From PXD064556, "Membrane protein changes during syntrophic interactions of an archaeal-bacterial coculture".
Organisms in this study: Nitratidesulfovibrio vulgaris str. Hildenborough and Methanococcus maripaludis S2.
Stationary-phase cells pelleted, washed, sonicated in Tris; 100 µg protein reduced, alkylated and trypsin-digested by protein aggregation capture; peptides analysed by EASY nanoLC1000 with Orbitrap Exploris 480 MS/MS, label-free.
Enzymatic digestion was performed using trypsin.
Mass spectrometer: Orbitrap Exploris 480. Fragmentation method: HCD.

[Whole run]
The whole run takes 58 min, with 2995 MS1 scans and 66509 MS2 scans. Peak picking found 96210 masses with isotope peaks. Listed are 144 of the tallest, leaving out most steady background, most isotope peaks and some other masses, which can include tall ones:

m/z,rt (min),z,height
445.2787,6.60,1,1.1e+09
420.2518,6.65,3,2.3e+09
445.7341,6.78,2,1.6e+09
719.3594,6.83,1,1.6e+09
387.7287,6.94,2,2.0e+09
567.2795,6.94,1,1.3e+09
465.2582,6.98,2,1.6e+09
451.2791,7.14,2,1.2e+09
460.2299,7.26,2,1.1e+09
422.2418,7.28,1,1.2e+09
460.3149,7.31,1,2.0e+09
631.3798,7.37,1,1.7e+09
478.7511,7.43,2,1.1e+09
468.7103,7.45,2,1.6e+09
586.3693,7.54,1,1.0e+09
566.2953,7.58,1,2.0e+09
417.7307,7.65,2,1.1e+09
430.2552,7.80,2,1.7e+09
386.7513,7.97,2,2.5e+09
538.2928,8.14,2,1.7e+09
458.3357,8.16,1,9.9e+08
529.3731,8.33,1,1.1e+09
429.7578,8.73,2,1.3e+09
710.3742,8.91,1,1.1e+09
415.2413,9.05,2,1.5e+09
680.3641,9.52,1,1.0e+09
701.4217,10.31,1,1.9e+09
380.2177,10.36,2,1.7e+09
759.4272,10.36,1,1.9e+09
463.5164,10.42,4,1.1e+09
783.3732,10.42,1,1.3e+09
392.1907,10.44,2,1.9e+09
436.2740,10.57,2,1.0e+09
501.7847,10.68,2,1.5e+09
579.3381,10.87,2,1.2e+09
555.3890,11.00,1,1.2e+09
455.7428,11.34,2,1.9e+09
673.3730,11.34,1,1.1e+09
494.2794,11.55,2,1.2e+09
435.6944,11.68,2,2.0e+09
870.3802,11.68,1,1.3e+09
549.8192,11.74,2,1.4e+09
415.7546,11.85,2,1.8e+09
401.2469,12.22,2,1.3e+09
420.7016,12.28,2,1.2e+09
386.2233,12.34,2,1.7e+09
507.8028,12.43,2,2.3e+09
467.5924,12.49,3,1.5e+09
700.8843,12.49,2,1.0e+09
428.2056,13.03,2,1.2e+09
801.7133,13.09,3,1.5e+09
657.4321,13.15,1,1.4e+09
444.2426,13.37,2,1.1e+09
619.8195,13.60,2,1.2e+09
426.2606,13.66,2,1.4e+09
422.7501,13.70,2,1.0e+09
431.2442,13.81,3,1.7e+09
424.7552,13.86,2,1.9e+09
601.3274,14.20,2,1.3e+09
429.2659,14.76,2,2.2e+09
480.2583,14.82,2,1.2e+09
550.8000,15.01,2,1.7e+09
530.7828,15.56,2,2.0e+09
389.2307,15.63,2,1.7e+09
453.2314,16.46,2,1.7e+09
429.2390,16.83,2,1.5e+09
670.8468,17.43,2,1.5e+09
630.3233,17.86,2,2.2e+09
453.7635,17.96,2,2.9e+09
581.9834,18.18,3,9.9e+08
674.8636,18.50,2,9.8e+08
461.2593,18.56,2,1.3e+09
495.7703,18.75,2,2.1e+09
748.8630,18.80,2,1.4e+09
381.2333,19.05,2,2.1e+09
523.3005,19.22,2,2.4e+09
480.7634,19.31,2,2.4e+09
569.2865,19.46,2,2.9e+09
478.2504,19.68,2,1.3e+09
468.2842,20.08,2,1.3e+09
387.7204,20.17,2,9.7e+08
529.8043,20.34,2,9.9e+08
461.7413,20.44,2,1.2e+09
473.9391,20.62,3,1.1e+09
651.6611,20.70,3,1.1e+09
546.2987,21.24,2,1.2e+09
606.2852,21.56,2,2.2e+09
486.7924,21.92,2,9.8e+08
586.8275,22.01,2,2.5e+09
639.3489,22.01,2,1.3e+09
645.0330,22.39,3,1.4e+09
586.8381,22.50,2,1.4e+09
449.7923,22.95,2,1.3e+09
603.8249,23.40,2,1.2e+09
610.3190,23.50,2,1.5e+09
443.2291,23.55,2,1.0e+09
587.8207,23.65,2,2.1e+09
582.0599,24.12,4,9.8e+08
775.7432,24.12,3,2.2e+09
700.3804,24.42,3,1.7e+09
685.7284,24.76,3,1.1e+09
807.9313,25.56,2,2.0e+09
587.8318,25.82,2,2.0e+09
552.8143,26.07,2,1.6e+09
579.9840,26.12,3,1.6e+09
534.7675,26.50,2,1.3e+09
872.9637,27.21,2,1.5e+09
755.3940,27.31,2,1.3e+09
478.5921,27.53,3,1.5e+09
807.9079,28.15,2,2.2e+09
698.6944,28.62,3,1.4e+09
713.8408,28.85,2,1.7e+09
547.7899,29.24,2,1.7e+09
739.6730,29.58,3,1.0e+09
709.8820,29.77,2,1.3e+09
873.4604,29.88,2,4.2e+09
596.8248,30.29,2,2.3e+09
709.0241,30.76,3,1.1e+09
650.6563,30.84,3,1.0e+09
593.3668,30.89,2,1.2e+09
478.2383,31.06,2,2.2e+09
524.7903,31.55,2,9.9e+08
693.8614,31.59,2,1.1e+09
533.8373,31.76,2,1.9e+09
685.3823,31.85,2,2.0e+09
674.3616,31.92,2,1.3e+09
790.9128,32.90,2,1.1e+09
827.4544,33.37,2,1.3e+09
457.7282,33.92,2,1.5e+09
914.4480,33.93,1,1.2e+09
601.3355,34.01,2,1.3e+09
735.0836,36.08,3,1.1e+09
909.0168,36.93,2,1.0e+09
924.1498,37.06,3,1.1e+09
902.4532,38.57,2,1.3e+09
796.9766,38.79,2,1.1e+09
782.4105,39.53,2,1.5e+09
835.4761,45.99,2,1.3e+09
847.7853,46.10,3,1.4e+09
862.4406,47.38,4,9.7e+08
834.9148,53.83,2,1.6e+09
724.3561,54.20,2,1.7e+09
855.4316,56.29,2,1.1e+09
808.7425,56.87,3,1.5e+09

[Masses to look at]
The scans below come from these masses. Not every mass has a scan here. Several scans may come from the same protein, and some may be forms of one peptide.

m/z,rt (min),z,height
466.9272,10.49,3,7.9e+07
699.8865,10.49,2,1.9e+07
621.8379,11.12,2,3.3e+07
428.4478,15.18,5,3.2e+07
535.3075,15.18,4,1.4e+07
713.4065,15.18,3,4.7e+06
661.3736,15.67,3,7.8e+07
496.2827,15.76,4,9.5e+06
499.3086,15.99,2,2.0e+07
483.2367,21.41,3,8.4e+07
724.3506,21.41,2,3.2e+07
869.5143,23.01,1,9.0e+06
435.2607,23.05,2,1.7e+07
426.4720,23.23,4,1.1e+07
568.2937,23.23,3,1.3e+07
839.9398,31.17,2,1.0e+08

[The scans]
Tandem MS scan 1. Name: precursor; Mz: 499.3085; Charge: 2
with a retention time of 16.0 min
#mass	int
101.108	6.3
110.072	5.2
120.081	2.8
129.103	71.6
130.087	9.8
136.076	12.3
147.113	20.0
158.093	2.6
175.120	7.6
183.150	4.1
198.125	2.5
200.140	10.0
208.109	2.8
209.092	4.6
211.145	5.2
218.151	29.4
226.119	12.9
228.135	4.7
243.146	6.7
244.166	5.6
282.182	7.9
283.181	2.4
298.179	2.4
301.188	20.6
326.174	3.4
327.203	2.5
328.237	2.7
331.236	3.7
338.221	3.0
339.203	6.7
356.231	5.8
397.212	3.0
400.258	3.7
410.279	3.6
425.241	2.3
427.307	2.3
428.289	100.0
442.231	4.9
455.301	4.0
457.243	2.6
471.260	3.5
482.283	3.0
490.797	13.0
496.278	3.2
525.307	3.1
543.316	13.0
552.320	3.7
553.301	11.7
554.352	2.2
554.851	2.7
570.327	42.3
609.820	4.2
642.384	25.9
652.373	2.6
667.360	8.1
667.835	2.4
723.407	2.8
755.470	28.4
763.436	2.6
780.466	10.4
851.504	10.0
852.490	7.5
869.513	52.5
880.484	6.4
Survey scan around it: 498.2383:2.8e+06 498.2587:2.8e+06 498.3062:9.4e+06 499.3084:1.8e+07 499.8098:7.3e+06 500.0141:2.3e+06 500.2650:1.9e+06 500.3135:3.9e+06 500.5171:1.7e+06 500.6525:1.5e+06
Top candidate: KNIVDPLAK
Chance of being right: 99%
Fragment matches:
101.108 → a1
129.103 → y1-H2O
130.087 → y1-NH3
147.113 → y1
183.150 → int(PL-CO)
200.140 → y2-H2O
211.145 → int(PL)
218.151 → y2
226.119 → b2-NH3
228.135 → int(NI)
243.146 → b2
282.182 → int(PLA)
326.174 → int(DPL)
327.203 → int(NIV)
328.237 → a3
331.236 → y3
338.221 → b3-H2O
339.203 → b3-NH3
356.231 → b3
397.212 → int(DPLA)
410.279 → y4-H2O
425.241 → int(IVDP)
427.307 → a4
428.289 → y4
442.231 → int(NIVD)
455.301 → b4
490.797 → p-NH3++
525.307 → y5-H2O
543.316 → y5
552.320 → b5-H2O
553.301 → b5-NH3
570.327 → b5
642.384 → y6
755.470 → y7
763.436 → b7-NH3
780.466 → b7
851.504 → b8
852.490 → y8-NH3
869.513 → y8

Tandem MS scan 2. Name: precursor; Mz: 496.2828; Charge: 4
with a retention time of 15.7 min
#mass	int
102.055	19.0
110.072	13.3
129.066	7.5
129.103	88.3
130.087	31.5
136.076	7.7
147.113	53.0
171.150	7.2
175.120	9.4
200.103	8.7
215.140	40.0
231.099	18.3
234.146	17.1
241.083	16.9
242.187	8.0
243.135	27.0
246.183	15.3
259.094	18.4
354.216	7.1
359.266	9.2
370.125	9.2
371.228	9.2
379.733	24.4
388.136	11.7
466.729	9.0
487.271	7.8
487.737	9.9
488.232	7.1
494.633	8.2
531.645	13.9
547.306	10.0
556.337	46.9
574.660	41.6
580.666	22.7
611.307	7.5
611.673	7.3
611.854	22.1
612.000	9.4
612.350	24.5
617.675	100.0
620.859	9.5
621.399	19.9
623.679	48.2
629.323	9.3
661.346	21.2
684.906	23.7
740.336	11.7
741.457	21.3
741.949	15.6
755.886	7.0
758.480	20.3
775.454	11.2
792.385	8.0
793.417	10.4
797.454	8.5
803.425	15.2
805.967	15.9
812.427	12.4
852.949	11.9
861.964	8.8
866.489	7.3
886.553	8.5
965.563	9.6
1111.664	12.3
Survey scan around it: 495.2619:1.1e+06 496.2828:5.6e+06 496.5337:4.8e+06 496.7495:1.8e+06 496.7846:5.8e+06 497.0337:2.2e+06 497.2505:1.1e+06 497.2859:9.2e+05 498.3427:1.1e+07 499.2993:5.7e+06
Top candidate: IEEELKEPQKHYVLVK
Chance of being right: 99%
Fragment matches:
102.055 → immonium E
110.072 → immonium H
129.103 → y1-H2O
130.087 → y1-NH3
136.076 → immonium Y
147.113 → y1
215.140 → a2
231.099 → int(EE-CO)
241.083 → int(EE-H2O)
242.187 → int(LK)
243.135 → b2
246.183 → y2
259.094 → int(EE)
354.216 → int(PQK)
359.266 → y3
370.125 → int(EEE-H2O)
371.228 → y9+++
379.733 → y6++
388.136 → int(EEE)
494.633 → y12+++
556.337 → y9++
580.666 → y14+++
611.854 → y10-H2O++
612.350 → y10-NH3++
620.859 → y10++
621.399 → y5
623.679 → y15+++
684.906 → y11++
741.457 → y12++
797.454 → y13-NH3++
803.425 → b13-H2O++
805.967 → y13++
812.427 → b13++
886.553 → y7
1111.664 → y9
Probable co-eluting peptide: GAAMNMAVAR [z=2] - b2 129.066, y1 175.120, b3 200.103, y5 547.306, y6 661.346, y7 792.385

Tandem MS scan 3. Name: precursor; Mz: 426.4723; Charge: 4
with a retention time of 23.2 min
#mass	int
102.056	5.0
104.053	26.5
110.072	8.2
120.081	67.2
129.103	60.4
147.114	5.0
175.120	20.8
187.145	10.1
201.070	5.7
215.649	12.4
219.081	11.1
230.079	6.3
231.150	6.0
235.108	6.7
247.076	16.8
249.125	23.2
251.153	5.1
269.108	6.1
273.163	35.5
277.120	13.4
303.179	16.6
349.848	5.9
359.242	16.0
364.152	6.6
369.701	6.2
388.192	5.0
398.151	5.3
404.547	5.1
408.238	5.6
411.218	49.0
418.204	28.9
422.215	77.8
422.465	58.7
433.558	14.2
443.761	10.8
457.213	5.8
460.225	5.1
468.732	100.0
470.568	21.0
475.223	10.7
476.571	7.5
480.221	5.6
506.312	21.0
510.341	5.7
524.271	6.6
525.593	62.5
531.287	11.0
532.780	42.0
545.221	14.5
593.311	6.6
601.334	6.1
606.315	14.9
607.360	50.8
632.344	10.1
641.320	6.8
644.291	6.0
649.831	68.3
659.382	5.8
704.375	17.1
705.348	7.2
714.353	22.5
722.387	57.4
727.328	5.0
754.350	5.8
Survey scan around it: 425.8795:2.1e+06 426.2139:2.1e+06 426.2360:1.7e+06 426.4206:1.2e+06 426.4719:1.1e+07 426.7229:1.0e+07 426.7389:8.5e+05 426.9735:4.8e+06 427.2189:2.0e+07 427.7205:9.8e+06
Top candidate: KFESFKDFEDRVR
Chance of being right: 99%
Fragment matches:
102.056 → immonium E
120.081 → immonium F
175.120 → y1
215.649 → y3++
235.108 → int(SF)
249.125 → int(FE-CO)
273.163 → y4++
277.120 → int(FE)
364.152 → int(FES)
388.192 → b3-NH3
404.547 → y9+++
411.218 → y6++
422.215 → p-NH3++++
422.465 → p-NH3++++ 13C
433.558 → y10+++
468.732 → y7++
475.223 → b4-NH3
476.571 → y11+++
524.271 → y8-NH3++
525.593 → y12+++
532.780 → y8++
606.315 → y9++
641.320 → y10-NH3++
649.831 → y10++
705.348 → y11-H2O++
714.353 → y11++
Probable co-eluting peptide: MDTFAIR [z=2] - b2 247.076, y3 359.242, y4 506.312, y5 607.360, y6 722.387

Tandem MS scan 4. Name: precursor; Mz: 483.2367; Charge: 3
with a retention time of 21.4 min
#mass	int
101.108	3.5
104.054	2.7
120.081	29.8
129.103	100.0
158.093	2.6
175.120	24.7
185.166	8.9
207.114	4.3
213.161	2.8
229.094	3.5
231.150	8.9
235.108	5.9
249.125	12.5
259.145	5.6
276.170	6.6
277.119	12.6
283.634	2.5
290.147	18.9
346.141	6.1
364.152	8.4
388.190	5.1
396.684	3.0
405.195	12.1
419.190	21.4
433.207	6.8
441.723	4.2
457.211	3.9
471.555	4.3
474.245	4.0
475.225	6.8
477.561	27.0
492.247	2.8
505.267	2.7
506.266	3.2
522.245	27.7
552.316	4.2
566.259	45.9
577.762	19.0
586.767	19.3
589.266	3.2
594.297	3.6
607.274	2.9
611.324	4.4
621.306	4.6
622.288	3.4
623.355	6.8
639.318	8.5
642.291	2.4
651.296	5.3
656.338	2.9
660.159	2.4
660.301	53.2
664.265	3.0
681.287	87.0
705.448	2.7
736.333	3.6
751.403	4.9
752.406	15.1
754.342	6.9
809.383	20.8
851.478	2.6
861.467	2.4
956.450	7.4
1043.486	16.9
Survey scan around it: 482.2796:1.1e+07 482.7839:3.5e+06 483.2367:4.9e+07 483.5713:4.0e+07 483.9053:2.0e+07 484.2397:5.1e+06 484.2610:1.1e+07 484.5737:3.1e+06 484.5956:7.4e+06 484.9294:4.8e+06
Compared with scan 3, this peptide measures about 255.17 Da lighter. Recurring here: scan 3's y1. Moved by the same mass, divided by the ion's charge: that scan's y6++ to 283.634 (y4++ here), y8++ to 405.195 (y6++ here), y10++ to 522.245 (y8++ here), y11++ to 586.767 (y9++ here).
Top candidate: KFESFKDFEDR
Chance of being right: 99%
Fragment matches:
101.108 → a1
120.081 → immonium F
158.093 → y1-NH3
175.120 → y1
207.114 → int(SF-CO)
235.108 → int(SF)
249.125 → int(FE-CO)
259.145 → b2-NH3
276.170 → b2
277.119 → int(FE)
283.634 → y4++
290.147 → y2
346.141 → int(FES-H2O)
364.152 → int(FES)
388.190 → b3-NH3
396.684 → y6-NH3++
405.195 → y6++
419.190 → y3
433.207 → b7-NH3++
441.723 → b7++
475.225 → b4-NH3
477.561 → p-NH3+++
492.247 → b4
522.245 → y8++
566.259 → y4
577.762 → y9-H2O++
586.767 → y9++
611.324 → a5
621.306 → b5-H2O
622.288 → b5-NH3
639.318 → b5
651.296 → y10-H2O++
660.301 → y10++
664.265 → y5-NH3
681.287 → y5
809.383 → y6
956.450 → y7
1043.486 → y8

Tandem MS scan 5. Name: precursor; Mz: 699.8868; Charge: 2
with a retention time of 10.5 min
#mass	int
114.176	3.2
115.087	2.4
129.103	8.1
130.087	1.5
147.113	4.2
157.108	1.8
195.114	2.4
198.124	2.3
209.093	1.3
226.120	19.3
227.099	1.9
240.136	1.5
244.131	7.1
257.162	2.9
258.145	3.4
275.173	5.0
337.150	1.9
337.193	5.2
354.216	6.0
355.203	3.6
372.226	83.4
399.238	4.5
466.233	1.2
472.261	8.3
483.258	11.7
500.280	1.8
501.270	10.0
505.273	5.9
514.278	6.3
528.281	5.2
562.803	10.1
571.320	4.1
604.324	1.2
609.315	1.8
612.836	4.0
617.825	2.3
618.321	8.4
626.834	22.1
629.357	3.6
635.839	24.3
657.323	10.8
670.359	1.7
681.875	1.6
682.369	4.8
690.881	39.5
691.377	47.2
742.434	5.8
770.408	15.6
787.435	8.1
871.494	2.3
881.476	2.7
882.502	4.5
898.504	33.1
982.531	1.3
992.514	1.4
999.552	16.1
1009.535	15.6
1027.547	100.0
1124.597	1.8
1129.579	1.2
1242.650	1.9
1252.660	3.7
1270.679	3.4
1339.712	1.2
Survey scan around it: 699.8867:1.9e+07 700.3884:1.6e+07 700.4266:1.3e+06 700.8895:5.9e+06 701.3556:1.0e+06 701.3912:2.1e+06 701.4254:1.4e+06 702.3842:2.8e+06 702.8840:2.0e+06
Top candidate: RIEEELKEPQK
Chance of being right: 99%
Fragment matches:
129.103 → y1-H2O
130.087 → y1-NH3
147.113 → y1
198.124 → int(PQ-CO)
226.120 → int(PQ)
257.162 → y2-H2O
258.145 → y2-NH3
275.173 → y2
354.216 → y3-H2O
355.203 → y3-NH3
372.226 → y3
399.238 → b3
483.258 → y4-H2O
501.270 → y4
505.273 → b8-H2O++
514.278 → b8++
528.281 → b4
562.803 → b9++
612.836 → y10-H2O++
617.825 → b10-H2O++
618.321 → b10-NH3++
626.834 → b10++
657.323 → b5
690.881 → p-H2O++
691.377 → p-NH3++
770.408 → b6
871.494 → y7
881.476 → b7-NH3
898.504 → b7
982.531 → y8-H2O
999.552 → a8
1009.535 → b8-H2O
1027.547 → b8
1124.597 → b9
1129.579 → y9
1252.660 → b10

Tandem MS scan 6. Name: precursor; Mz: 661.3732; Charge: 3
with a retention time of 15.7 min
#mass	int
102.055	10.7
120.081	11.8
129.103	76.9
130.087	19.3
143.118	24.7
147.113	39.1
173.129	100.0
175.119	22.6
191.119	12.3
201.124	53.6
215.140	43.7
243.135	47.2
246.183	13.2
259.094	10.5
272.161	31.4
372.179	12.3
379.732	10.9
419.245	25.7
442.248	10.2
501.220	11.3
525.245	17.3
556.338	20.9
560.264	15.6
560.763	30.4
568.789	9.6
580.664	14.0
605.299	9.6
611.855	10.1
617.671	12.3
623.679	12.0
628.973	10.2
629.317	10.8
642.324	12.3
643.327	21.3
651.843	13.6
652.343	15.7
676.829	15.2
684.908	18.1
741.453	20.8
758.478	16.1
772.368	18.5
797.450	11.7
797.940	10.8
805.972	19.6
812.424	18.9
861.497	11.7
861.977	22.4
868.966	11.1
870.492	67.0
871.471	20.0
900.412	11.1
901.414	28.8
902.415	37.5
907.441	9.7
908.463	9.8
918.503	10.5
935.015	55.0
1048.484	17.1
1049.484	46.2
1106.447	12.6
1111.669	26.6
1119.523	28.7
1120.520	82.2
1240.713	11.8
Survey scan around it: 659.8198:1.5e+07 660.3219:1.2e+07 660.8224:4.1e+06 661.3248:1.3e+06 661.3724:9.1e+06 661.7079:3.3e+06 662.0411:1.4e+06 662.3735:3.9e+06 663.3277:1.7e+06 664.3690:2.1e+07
The same neutral mass as scan 2, in a different charge state and at about the same time. The peaks in common include that scan's y6++, y9, y9++, y11++, y12++, y13++, y14+++ and y15+++.
Top candidate: IEEELKEPQKHYVLVK
Chance of being right: 99%
Fragment matches:
102.055 → immonium E
129.103 → y1-H2O
130.087 → y1-NH3
147.113 → y1
215.140 → a2
243.135 → b2
246.183 → y2
372.179 → b3
379.732 → y6++
501.220 → b4
556.338 → y9++
580.664 → y14+++
611.855 → y10-H2O++
623.679 → y15+++
684.908 → y11++
741.453 → y12++
797.450 → y13-NH3++
805.972 → y13++
812.424 → b13++
861.497 → y14-H2O++
861.977 → y14-NH3++
868.966 → b14++
870.492 → y14++
918.503 → b15++
935.015 → y15++
1111.669 → y9
1240.713 → y10

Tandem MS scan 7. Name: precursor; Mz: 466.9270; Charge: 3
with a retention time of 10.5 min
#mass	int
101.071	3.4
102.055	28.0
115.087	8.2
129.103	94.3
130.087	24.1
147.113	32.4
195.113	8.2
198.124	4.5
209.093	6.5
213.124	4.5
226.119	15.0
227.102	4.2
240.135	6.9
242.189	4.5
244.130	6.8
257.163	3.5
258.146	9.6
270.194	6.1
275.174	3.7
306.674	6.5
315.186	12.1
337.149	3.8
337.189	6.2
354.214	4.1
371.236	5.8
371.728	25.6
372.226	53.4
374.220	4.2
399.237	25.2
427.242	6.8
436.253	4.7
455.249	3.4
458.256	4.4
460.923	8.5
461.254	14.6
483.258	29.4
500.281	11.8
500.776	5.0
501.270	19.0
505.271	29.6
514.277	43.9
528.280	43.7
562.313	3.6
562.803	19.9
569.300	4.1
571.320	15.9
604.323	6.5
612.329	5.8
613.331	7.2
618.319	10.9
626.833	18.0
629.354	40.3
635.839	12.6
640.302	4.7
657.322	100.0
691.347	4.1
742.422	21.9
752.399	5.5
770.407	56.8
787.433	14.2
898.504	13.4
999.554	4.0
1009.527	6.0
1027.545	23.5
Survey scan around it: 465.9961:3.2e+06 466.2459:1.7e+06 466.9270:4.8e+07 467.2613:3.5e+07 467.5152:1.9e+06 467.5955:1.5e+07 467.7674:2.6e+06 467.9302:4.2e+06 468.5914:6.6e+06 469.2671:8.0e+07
Same neutral mass as scan 5, in a different charge state and at about the same time. Recurring here: scan 5's b8, b8++, b9++, b10++, y1, y2, y3 and y4.
Top candidate: RIEEELKEPQK
Chance of being right: 99%
Fragment matches:
101.071 → immonium Q
102.055 → immonium E
129.103 → y1-H2O
130.087 → y1-NH3
147.113 → y1
198.124 → int(PQ-CO)
209.093 → int(EP-H2O)
226.119 → int(PQ)
227.102 → int(EP)
242.189 → int(LK)
257.163 → y2-H2O
258.146 → y2-NH3
270.194 → b2
275.174 → y2
306.674 → y5-NH3++
315.186 → y5++
354.214 → y3-H2O
371.728 → y6++
372.226 → y3
399.237 → b3
427.242 → y7-H2O++
436.253 → y7++
460.923 → p-H2O+++
461.254 → p-NH3+++
483.258 → y4-H2O
500.281 → a4
500.776 → y8++
501.270 → y4
505.271 → b8-H2O++
514.277 → b8++
528.280 → b4
562.803 → b9++
618.319 → b10-NH3++
626.833 → b10++
640.302 → b5-NH3
657.322 → b5
752.399 → b6-H2O
770.407 → b6
898.504 → b7
999.554 → a8
1009.527 → b8-H2O
1027.545 → b8

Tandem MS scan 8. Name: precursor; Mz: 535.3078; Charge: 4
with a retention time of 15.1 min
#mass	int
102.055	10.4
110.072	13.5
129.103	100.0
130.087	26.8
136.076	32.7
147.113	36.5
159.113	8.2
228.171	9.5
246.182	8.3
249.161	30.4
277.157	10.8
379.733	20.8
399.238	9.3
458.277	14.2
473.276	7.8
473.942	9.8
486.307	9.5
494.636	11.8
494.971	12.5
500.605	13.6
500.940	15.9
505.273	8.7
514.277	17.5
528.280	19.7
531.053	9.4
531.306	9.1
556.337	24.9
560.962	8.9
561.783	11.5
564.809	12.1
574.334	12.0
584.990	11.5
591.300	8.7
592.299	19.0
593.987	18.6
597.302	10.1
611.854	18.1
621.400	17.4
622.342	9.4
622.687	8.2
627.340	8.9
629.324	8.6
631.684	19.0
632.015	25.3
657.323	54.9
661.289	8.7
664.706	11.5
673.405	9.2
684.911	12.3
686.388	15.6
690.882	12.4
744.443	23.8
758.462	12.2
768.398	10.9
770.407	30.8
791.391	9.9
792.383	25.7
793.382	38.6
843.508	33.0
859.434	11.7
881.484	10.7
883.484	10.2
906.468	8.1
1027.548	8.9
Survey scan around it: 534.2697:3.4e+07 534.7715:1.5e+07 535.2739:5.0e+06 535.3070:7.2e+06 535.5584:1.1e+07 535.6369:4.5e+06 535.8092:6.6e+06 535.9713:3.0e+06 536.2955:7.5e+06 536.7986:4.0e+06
Against scan 2, the neutral mass is about 156.10 Da heavier. Recurring here: scan 2's y1, y2, y5, y6++, y9++, y11++ and y12+++. Shifted by that mass: scan 2's b2 to 399.238 (b3 here).
Top candidate: RIEEELKEPQKHYVLVK
Chance of being right: 99%
Fragment matches:
102.055 → immonium E
110.072 → immonium H
129.103 → y1-H2O
130.087 → y1-NH3
136.076 → immonium Y
147.113 → y1
246.182 → y2
379.733 → y6++
399.238 → b3
494.636 → y12+++
494.971 → y12+++ 13C
505.273 → b8-H2O++
514.277 → b8++
528.280 → b4
531.053 → p-NH3++++
531.306 → p-NH3++++ 13C
556.337 → y9++
560.962 → b13+++
593.987 → b14+++
611.854 → y10-H2O++
621.400 → y5
629.324 → a5
631.684 → b15+++
632.015 → b15+++ 13C
657.323 → b5
664.706 → b16+++
684.911 → y11++
690.882 → b11++
758.462 → y6
770.407 → b6
881.484 → b7-NH3
1027.548 → b8
Probable co-eluting peptide: VKVAVTGALGR [z=2] - b2 228.171, y6 574.334, y7 673.405, y8 744.443, y9 843.508

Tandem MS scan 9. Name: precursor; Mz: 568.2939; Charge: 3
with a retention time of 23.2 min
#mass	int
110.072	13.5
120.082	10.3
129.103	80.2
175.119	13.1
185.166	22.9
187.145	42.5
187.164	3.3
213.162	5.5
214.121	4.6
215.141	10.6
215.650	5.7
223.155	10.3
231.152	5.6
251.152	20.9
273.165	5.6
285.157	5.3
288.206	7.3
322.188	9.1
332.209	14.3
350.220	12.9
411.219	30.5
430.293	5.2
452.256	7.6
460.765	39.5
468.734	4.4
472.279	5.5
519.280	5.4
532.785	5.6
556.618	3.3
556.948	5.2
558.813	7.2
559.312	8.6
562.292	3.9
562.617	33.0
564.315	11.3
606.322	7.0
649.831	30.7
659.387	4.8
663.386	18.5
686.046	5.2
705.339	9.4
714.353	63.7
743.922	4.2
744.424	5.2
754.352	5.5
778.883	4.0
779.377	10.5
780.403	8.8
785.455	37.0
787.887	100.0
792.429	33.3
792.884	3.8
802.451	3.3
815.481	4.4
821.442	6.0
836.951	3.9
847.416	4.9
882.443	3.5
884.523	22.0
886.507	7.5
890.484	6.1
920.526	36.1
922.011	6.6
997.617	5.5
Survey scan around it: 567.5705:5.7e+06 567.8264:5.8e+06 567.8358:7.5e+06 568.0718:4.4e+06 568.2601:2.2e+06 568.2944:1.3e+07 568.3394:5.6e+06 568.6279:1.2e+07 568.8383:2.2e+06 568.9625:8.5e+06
Same neutral mass as scan 3, in a different charge state and at about the same time. Recurring here: scan 3's y3++, y4++, y6++, y7++, y8++, y9++, y10++ and y11++.
Top candidate: KFESFKDFEDRVR
Chance of being right: 99%
Fragment matches:
120.082 → immonium F
175.119 → y1
215.650 → y3++
273.165 → y4++
411.219 → y6++
430.293 → y3
468.734 → y7++
532.785 → y8++
562.292 → p-H2O+++
562.617 → p-NH3+++
606.322 → y9++
649.831 → y10++
705.339 → y11-H2O++
714.353 → y11++
778.883 → y12-H2O++
779.377 → y12-NH3++
787.887 → y12++
821.442 → y6
882.443 → b7
Probable co-eluting peptide: TIKEVIEFR [z=2] - b2 215.141, y2 322.188, b4 472.279, y4 564.315, y5 663.386, y6 792.429, y7 920.526

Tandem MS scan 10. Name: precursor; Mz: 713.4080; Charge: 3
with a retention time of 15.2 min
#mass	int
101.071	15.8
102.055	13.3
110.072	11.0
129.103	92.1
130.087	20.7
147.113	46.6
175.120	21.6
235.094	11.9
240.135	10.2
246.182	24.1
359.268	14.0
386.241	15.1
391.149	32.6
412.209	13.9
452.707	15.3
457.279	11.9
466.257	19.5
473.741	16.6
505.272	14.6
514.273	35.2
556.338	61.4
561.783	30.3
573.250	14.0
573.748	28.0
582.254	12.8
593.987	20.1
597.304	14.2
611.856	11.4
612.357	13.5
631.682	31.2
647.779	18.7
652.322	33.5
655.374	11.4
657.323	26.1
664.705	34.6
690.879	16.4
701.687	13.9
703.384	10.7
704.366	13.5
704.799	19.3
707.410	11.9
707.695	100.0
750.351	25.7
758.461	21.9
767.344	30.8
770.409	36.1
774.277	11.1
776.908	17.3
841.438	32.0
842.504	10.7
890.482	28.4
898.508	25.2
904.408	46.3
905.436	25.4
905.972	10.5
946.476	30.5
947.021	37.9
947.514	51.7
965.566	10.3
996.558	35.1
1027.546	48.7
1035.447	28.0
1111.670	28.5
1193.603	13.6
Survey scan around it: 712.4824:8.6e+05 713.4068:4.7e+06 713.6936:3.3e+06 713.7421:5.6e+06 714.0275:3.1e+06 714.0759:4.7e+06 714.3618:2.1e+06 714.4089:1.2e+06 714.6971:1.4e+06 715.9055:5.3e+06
Same neutral mass as scan 8, in a different charge state and at about the same time. Recurring here: that scan's b6, b8, b8++, b11++, y1, y2, y6 and y9++.
Top candidate: RIEEELKEPQKHYVLVK
Chance of being right: 99%
Fragment matches:
101.071 → immonium Q
102.055 → immonium E
110.072 → immonium H
129.103 → y1-H2O
130.087 → y1-NH3
147.113 → y1
246.182 → y2
359.268 → y3
505.272 → b8-H2O++
514.273 → b8++
556.338 → y9++
611.856 → y10-H2O++
612.357 → y10-H2O++ 13C
657.323 → b5
690.879 → b11++
707.410 → p-H2O+++
758.461 → y6
770.409 → b6
890.482 → b14++
898.508 → b7
947.021 → b15++
947.514 → b15++ 13C
996.558 → b16++
1027.546 → b8
1111.670 → y9

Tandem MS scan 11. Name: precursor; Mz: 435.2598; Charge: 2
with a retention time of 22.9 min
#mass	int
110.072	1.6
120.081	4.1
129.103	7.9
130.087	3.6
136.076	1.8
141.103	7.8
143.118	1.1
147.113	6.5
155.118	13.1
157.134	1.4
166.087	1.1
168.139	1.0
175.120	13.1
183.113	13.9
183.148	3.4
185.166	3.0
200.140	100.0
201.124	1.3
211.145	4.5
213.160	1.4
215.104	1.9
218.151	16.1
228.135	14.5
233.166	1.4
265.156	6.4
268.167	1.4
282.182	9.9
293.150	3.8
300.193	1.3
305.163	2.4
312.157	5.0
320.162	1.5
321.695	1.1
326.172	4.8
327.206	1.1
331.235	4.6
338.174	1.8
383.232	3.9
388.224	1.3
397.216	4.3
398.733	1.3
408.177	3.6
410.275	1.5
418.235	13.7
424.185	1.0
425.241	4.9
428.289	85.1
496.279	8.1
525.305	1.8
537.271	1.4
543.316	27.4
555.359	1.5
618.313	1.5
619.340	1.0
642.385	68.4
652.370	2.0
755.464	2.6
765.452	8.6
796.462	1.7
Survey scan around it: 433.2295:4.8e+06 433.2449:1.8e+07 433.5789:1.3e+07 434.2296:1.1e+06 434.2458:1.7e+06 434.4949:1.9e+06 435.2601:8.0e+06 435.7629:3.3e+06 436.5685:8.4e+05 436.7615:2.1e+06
Compared with scan 1, this peptide measures about 128.10 Da lighter. The peaks in common include that scan's y1, y2, y3, y4, y5, y6 and y7. Moved by the same mass: that scan's b3 to 228.135 (b2 here), b4 to 327.206 (b3 here), b7 to 652.370 (b6 here).
Top candidate: NIVDPLAK
Chance of being right: 99%
Fragment matches:
129.103 → y1-H2O
130.087 → y1-NH3
147.113 → y1
183.148 → int(PL-CO)
185.166 → int(IV-CO)
200.140 → a2
201.124 → y2-NH3
211.145 → int(PL)
213.160 → int(IV)
215.104 → int(VD)
218.151 → y2
228.135 → b2
282.182 → int(PLA)
312.157 → int(VDP)
321.695 → y6++
326.172 → int(DPL)
327.206 → b3
331.235 → y3
410.275 → y4-H2O
425.241 → int(IVDP)
428.289 → y4
525.305 → y5-H2O
543.316 → y5
642.385 → y6
652.370 → b6
755.464 → y7

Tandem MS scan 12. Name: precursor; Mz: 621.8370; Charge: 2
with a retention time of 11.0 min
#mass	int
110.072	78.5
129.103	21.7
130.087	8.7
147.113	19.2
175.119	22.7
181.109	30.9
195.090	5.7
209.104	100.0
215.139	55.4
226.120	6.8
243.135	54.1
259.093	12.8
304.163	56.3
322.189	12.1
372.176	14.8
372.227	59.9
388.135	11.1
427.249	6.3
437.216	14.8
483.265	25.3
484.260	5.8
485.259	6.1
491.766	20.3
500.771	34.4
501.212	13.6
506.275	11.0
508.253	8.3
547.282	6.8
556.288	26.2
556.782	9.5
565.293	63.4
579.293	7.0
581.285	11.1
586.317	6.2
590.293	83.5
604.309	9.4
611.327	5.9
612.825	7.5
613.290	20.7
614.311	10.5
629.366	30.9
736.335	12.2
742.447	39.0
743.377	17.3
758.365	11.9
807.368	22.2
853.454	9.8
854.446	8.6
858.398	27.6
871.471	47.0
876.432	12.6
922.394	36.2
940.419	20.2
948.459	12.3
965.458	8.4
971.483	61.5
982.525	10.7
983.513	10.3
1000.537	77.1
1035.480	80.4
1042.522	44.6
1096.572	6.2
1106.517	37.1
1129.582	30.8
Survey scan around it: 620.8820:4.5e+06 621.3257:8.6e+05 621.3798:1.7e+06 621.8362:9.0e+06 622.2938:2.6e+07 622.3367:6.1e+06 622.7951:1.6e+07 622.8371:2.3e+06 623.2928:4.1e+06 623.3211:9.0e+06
Relative to scan 5, the neutral mass is about 156.10 Da lighter. Recurring here: that scan's y1, y3 and y9. Moved by the same mass: that scan's b3 to 243.135 (b2 here), b4 to 372.176 (b3 here), b5 to 501.212 (b4 here), b6 to 614.311 (b5 here), b10 to 1096.572 (b9 here).
Top candidate: IEEELKEPQK
Chance of being right: 99%
Fragment matches:
129.103 → y1-H2O
130.087 → y1-NH3
147.113 → y1
215.139 → a2
243.135 → b2
372.176 → b3
372.227 → y3
388.135 → int(EEE)
427.249 → y7-H2O++
483.265 → y4-H2O
491.766 → y8-H2O++
500.771 → y8++
501.212 → b4
556.288 → y9-H2O++
556.782 → y9-NH3++
565.293 → y9++
612.825 → p-H2O++
614.311 → b5
629.366 → y5
742.447 → y6
982.525 → y8-H2O
983.513 → y8-NH3
1000.537 → y8
1096.572 → b9
1129.582 → y9
Probable co-eluting peptide: HALDAAM(ox)VDER [z=2] - y1 175.119, b2 209.104, y2 304.163, b3 322.189, b4 437.216, b5 508.253, b6 579.293, y6 736.335, y7 807.368, y8 922.394, b9 940.419, y9 1035.480, y10 1106.517

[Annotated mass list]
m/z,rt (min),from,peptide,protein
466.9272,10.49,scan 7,RIEEELKEPQK,Conserved hypothetical archaeal protein (Q6M127)
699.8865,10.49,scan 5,RIEEELKEPQK,Conserved hypothetical archaeal protein (Q6M127)
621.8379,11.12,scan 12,IEEELKEPQK,Conserved hypothetical archaeal protein (Q6M127)
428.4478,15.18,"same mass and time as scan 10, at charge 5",RIEEELKEPQKHYVLVK,Conserved hypothetical archaeal protein (Q6M127)
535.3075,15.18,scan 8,RIEEELKEPQKHYVLVK,Conserved hypothetical archaeal protein (Q6M127)
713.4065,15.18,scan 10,RIEEELKEPQKHYVLVK,Conserved hypothetical archaeal protein (Q6M127)
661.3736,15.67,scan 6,IEEELKEPQKHYVLVK,Conserved hypothetical archaeal protein (Q6M127)
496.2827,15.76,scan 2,IEEELKEPQKHYVLVK,Conserved hypothetical archaeal protein (Q6M127)
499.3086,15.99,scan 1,KNIVDPLAK,Conserved hypothetical archaeal protein (Q6M127)
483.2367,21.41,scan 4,KFESFKDFEDR,Conserved hypothetical archaeal protein (Q6M127)
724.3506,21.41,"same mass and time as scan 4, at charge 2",KFESFKDFEDR,Conserved hypothetical archaeal protein (Q6M127)
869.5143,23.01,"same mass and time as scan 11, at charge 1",NIVDPLAK,Conserved hypothetical archaeal protein (Q6M127)
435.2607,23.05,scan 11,NIVDPLAK,Conserved hypothetical archaeal protein (Q6M127)
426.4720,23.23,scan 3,KFESFKDFEDRVR,Conserved hypothetical archaeal protein (Q6M127)
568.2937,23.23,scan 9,KFESFKDFEDRVR,Conserved hypothetical archaeal protein (Q6M127)
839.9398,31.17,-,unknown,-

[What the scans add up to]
- Scans 1, 2, 3, 4, 5, 6, 7, 8, 9, 10, 11 and 12: 8 peptides of Conserved hypothetical archaeal protein (MMP0091, Q6M127, Methanococcus maripaludis). These scans cover residues 151-189 of its 194 residues.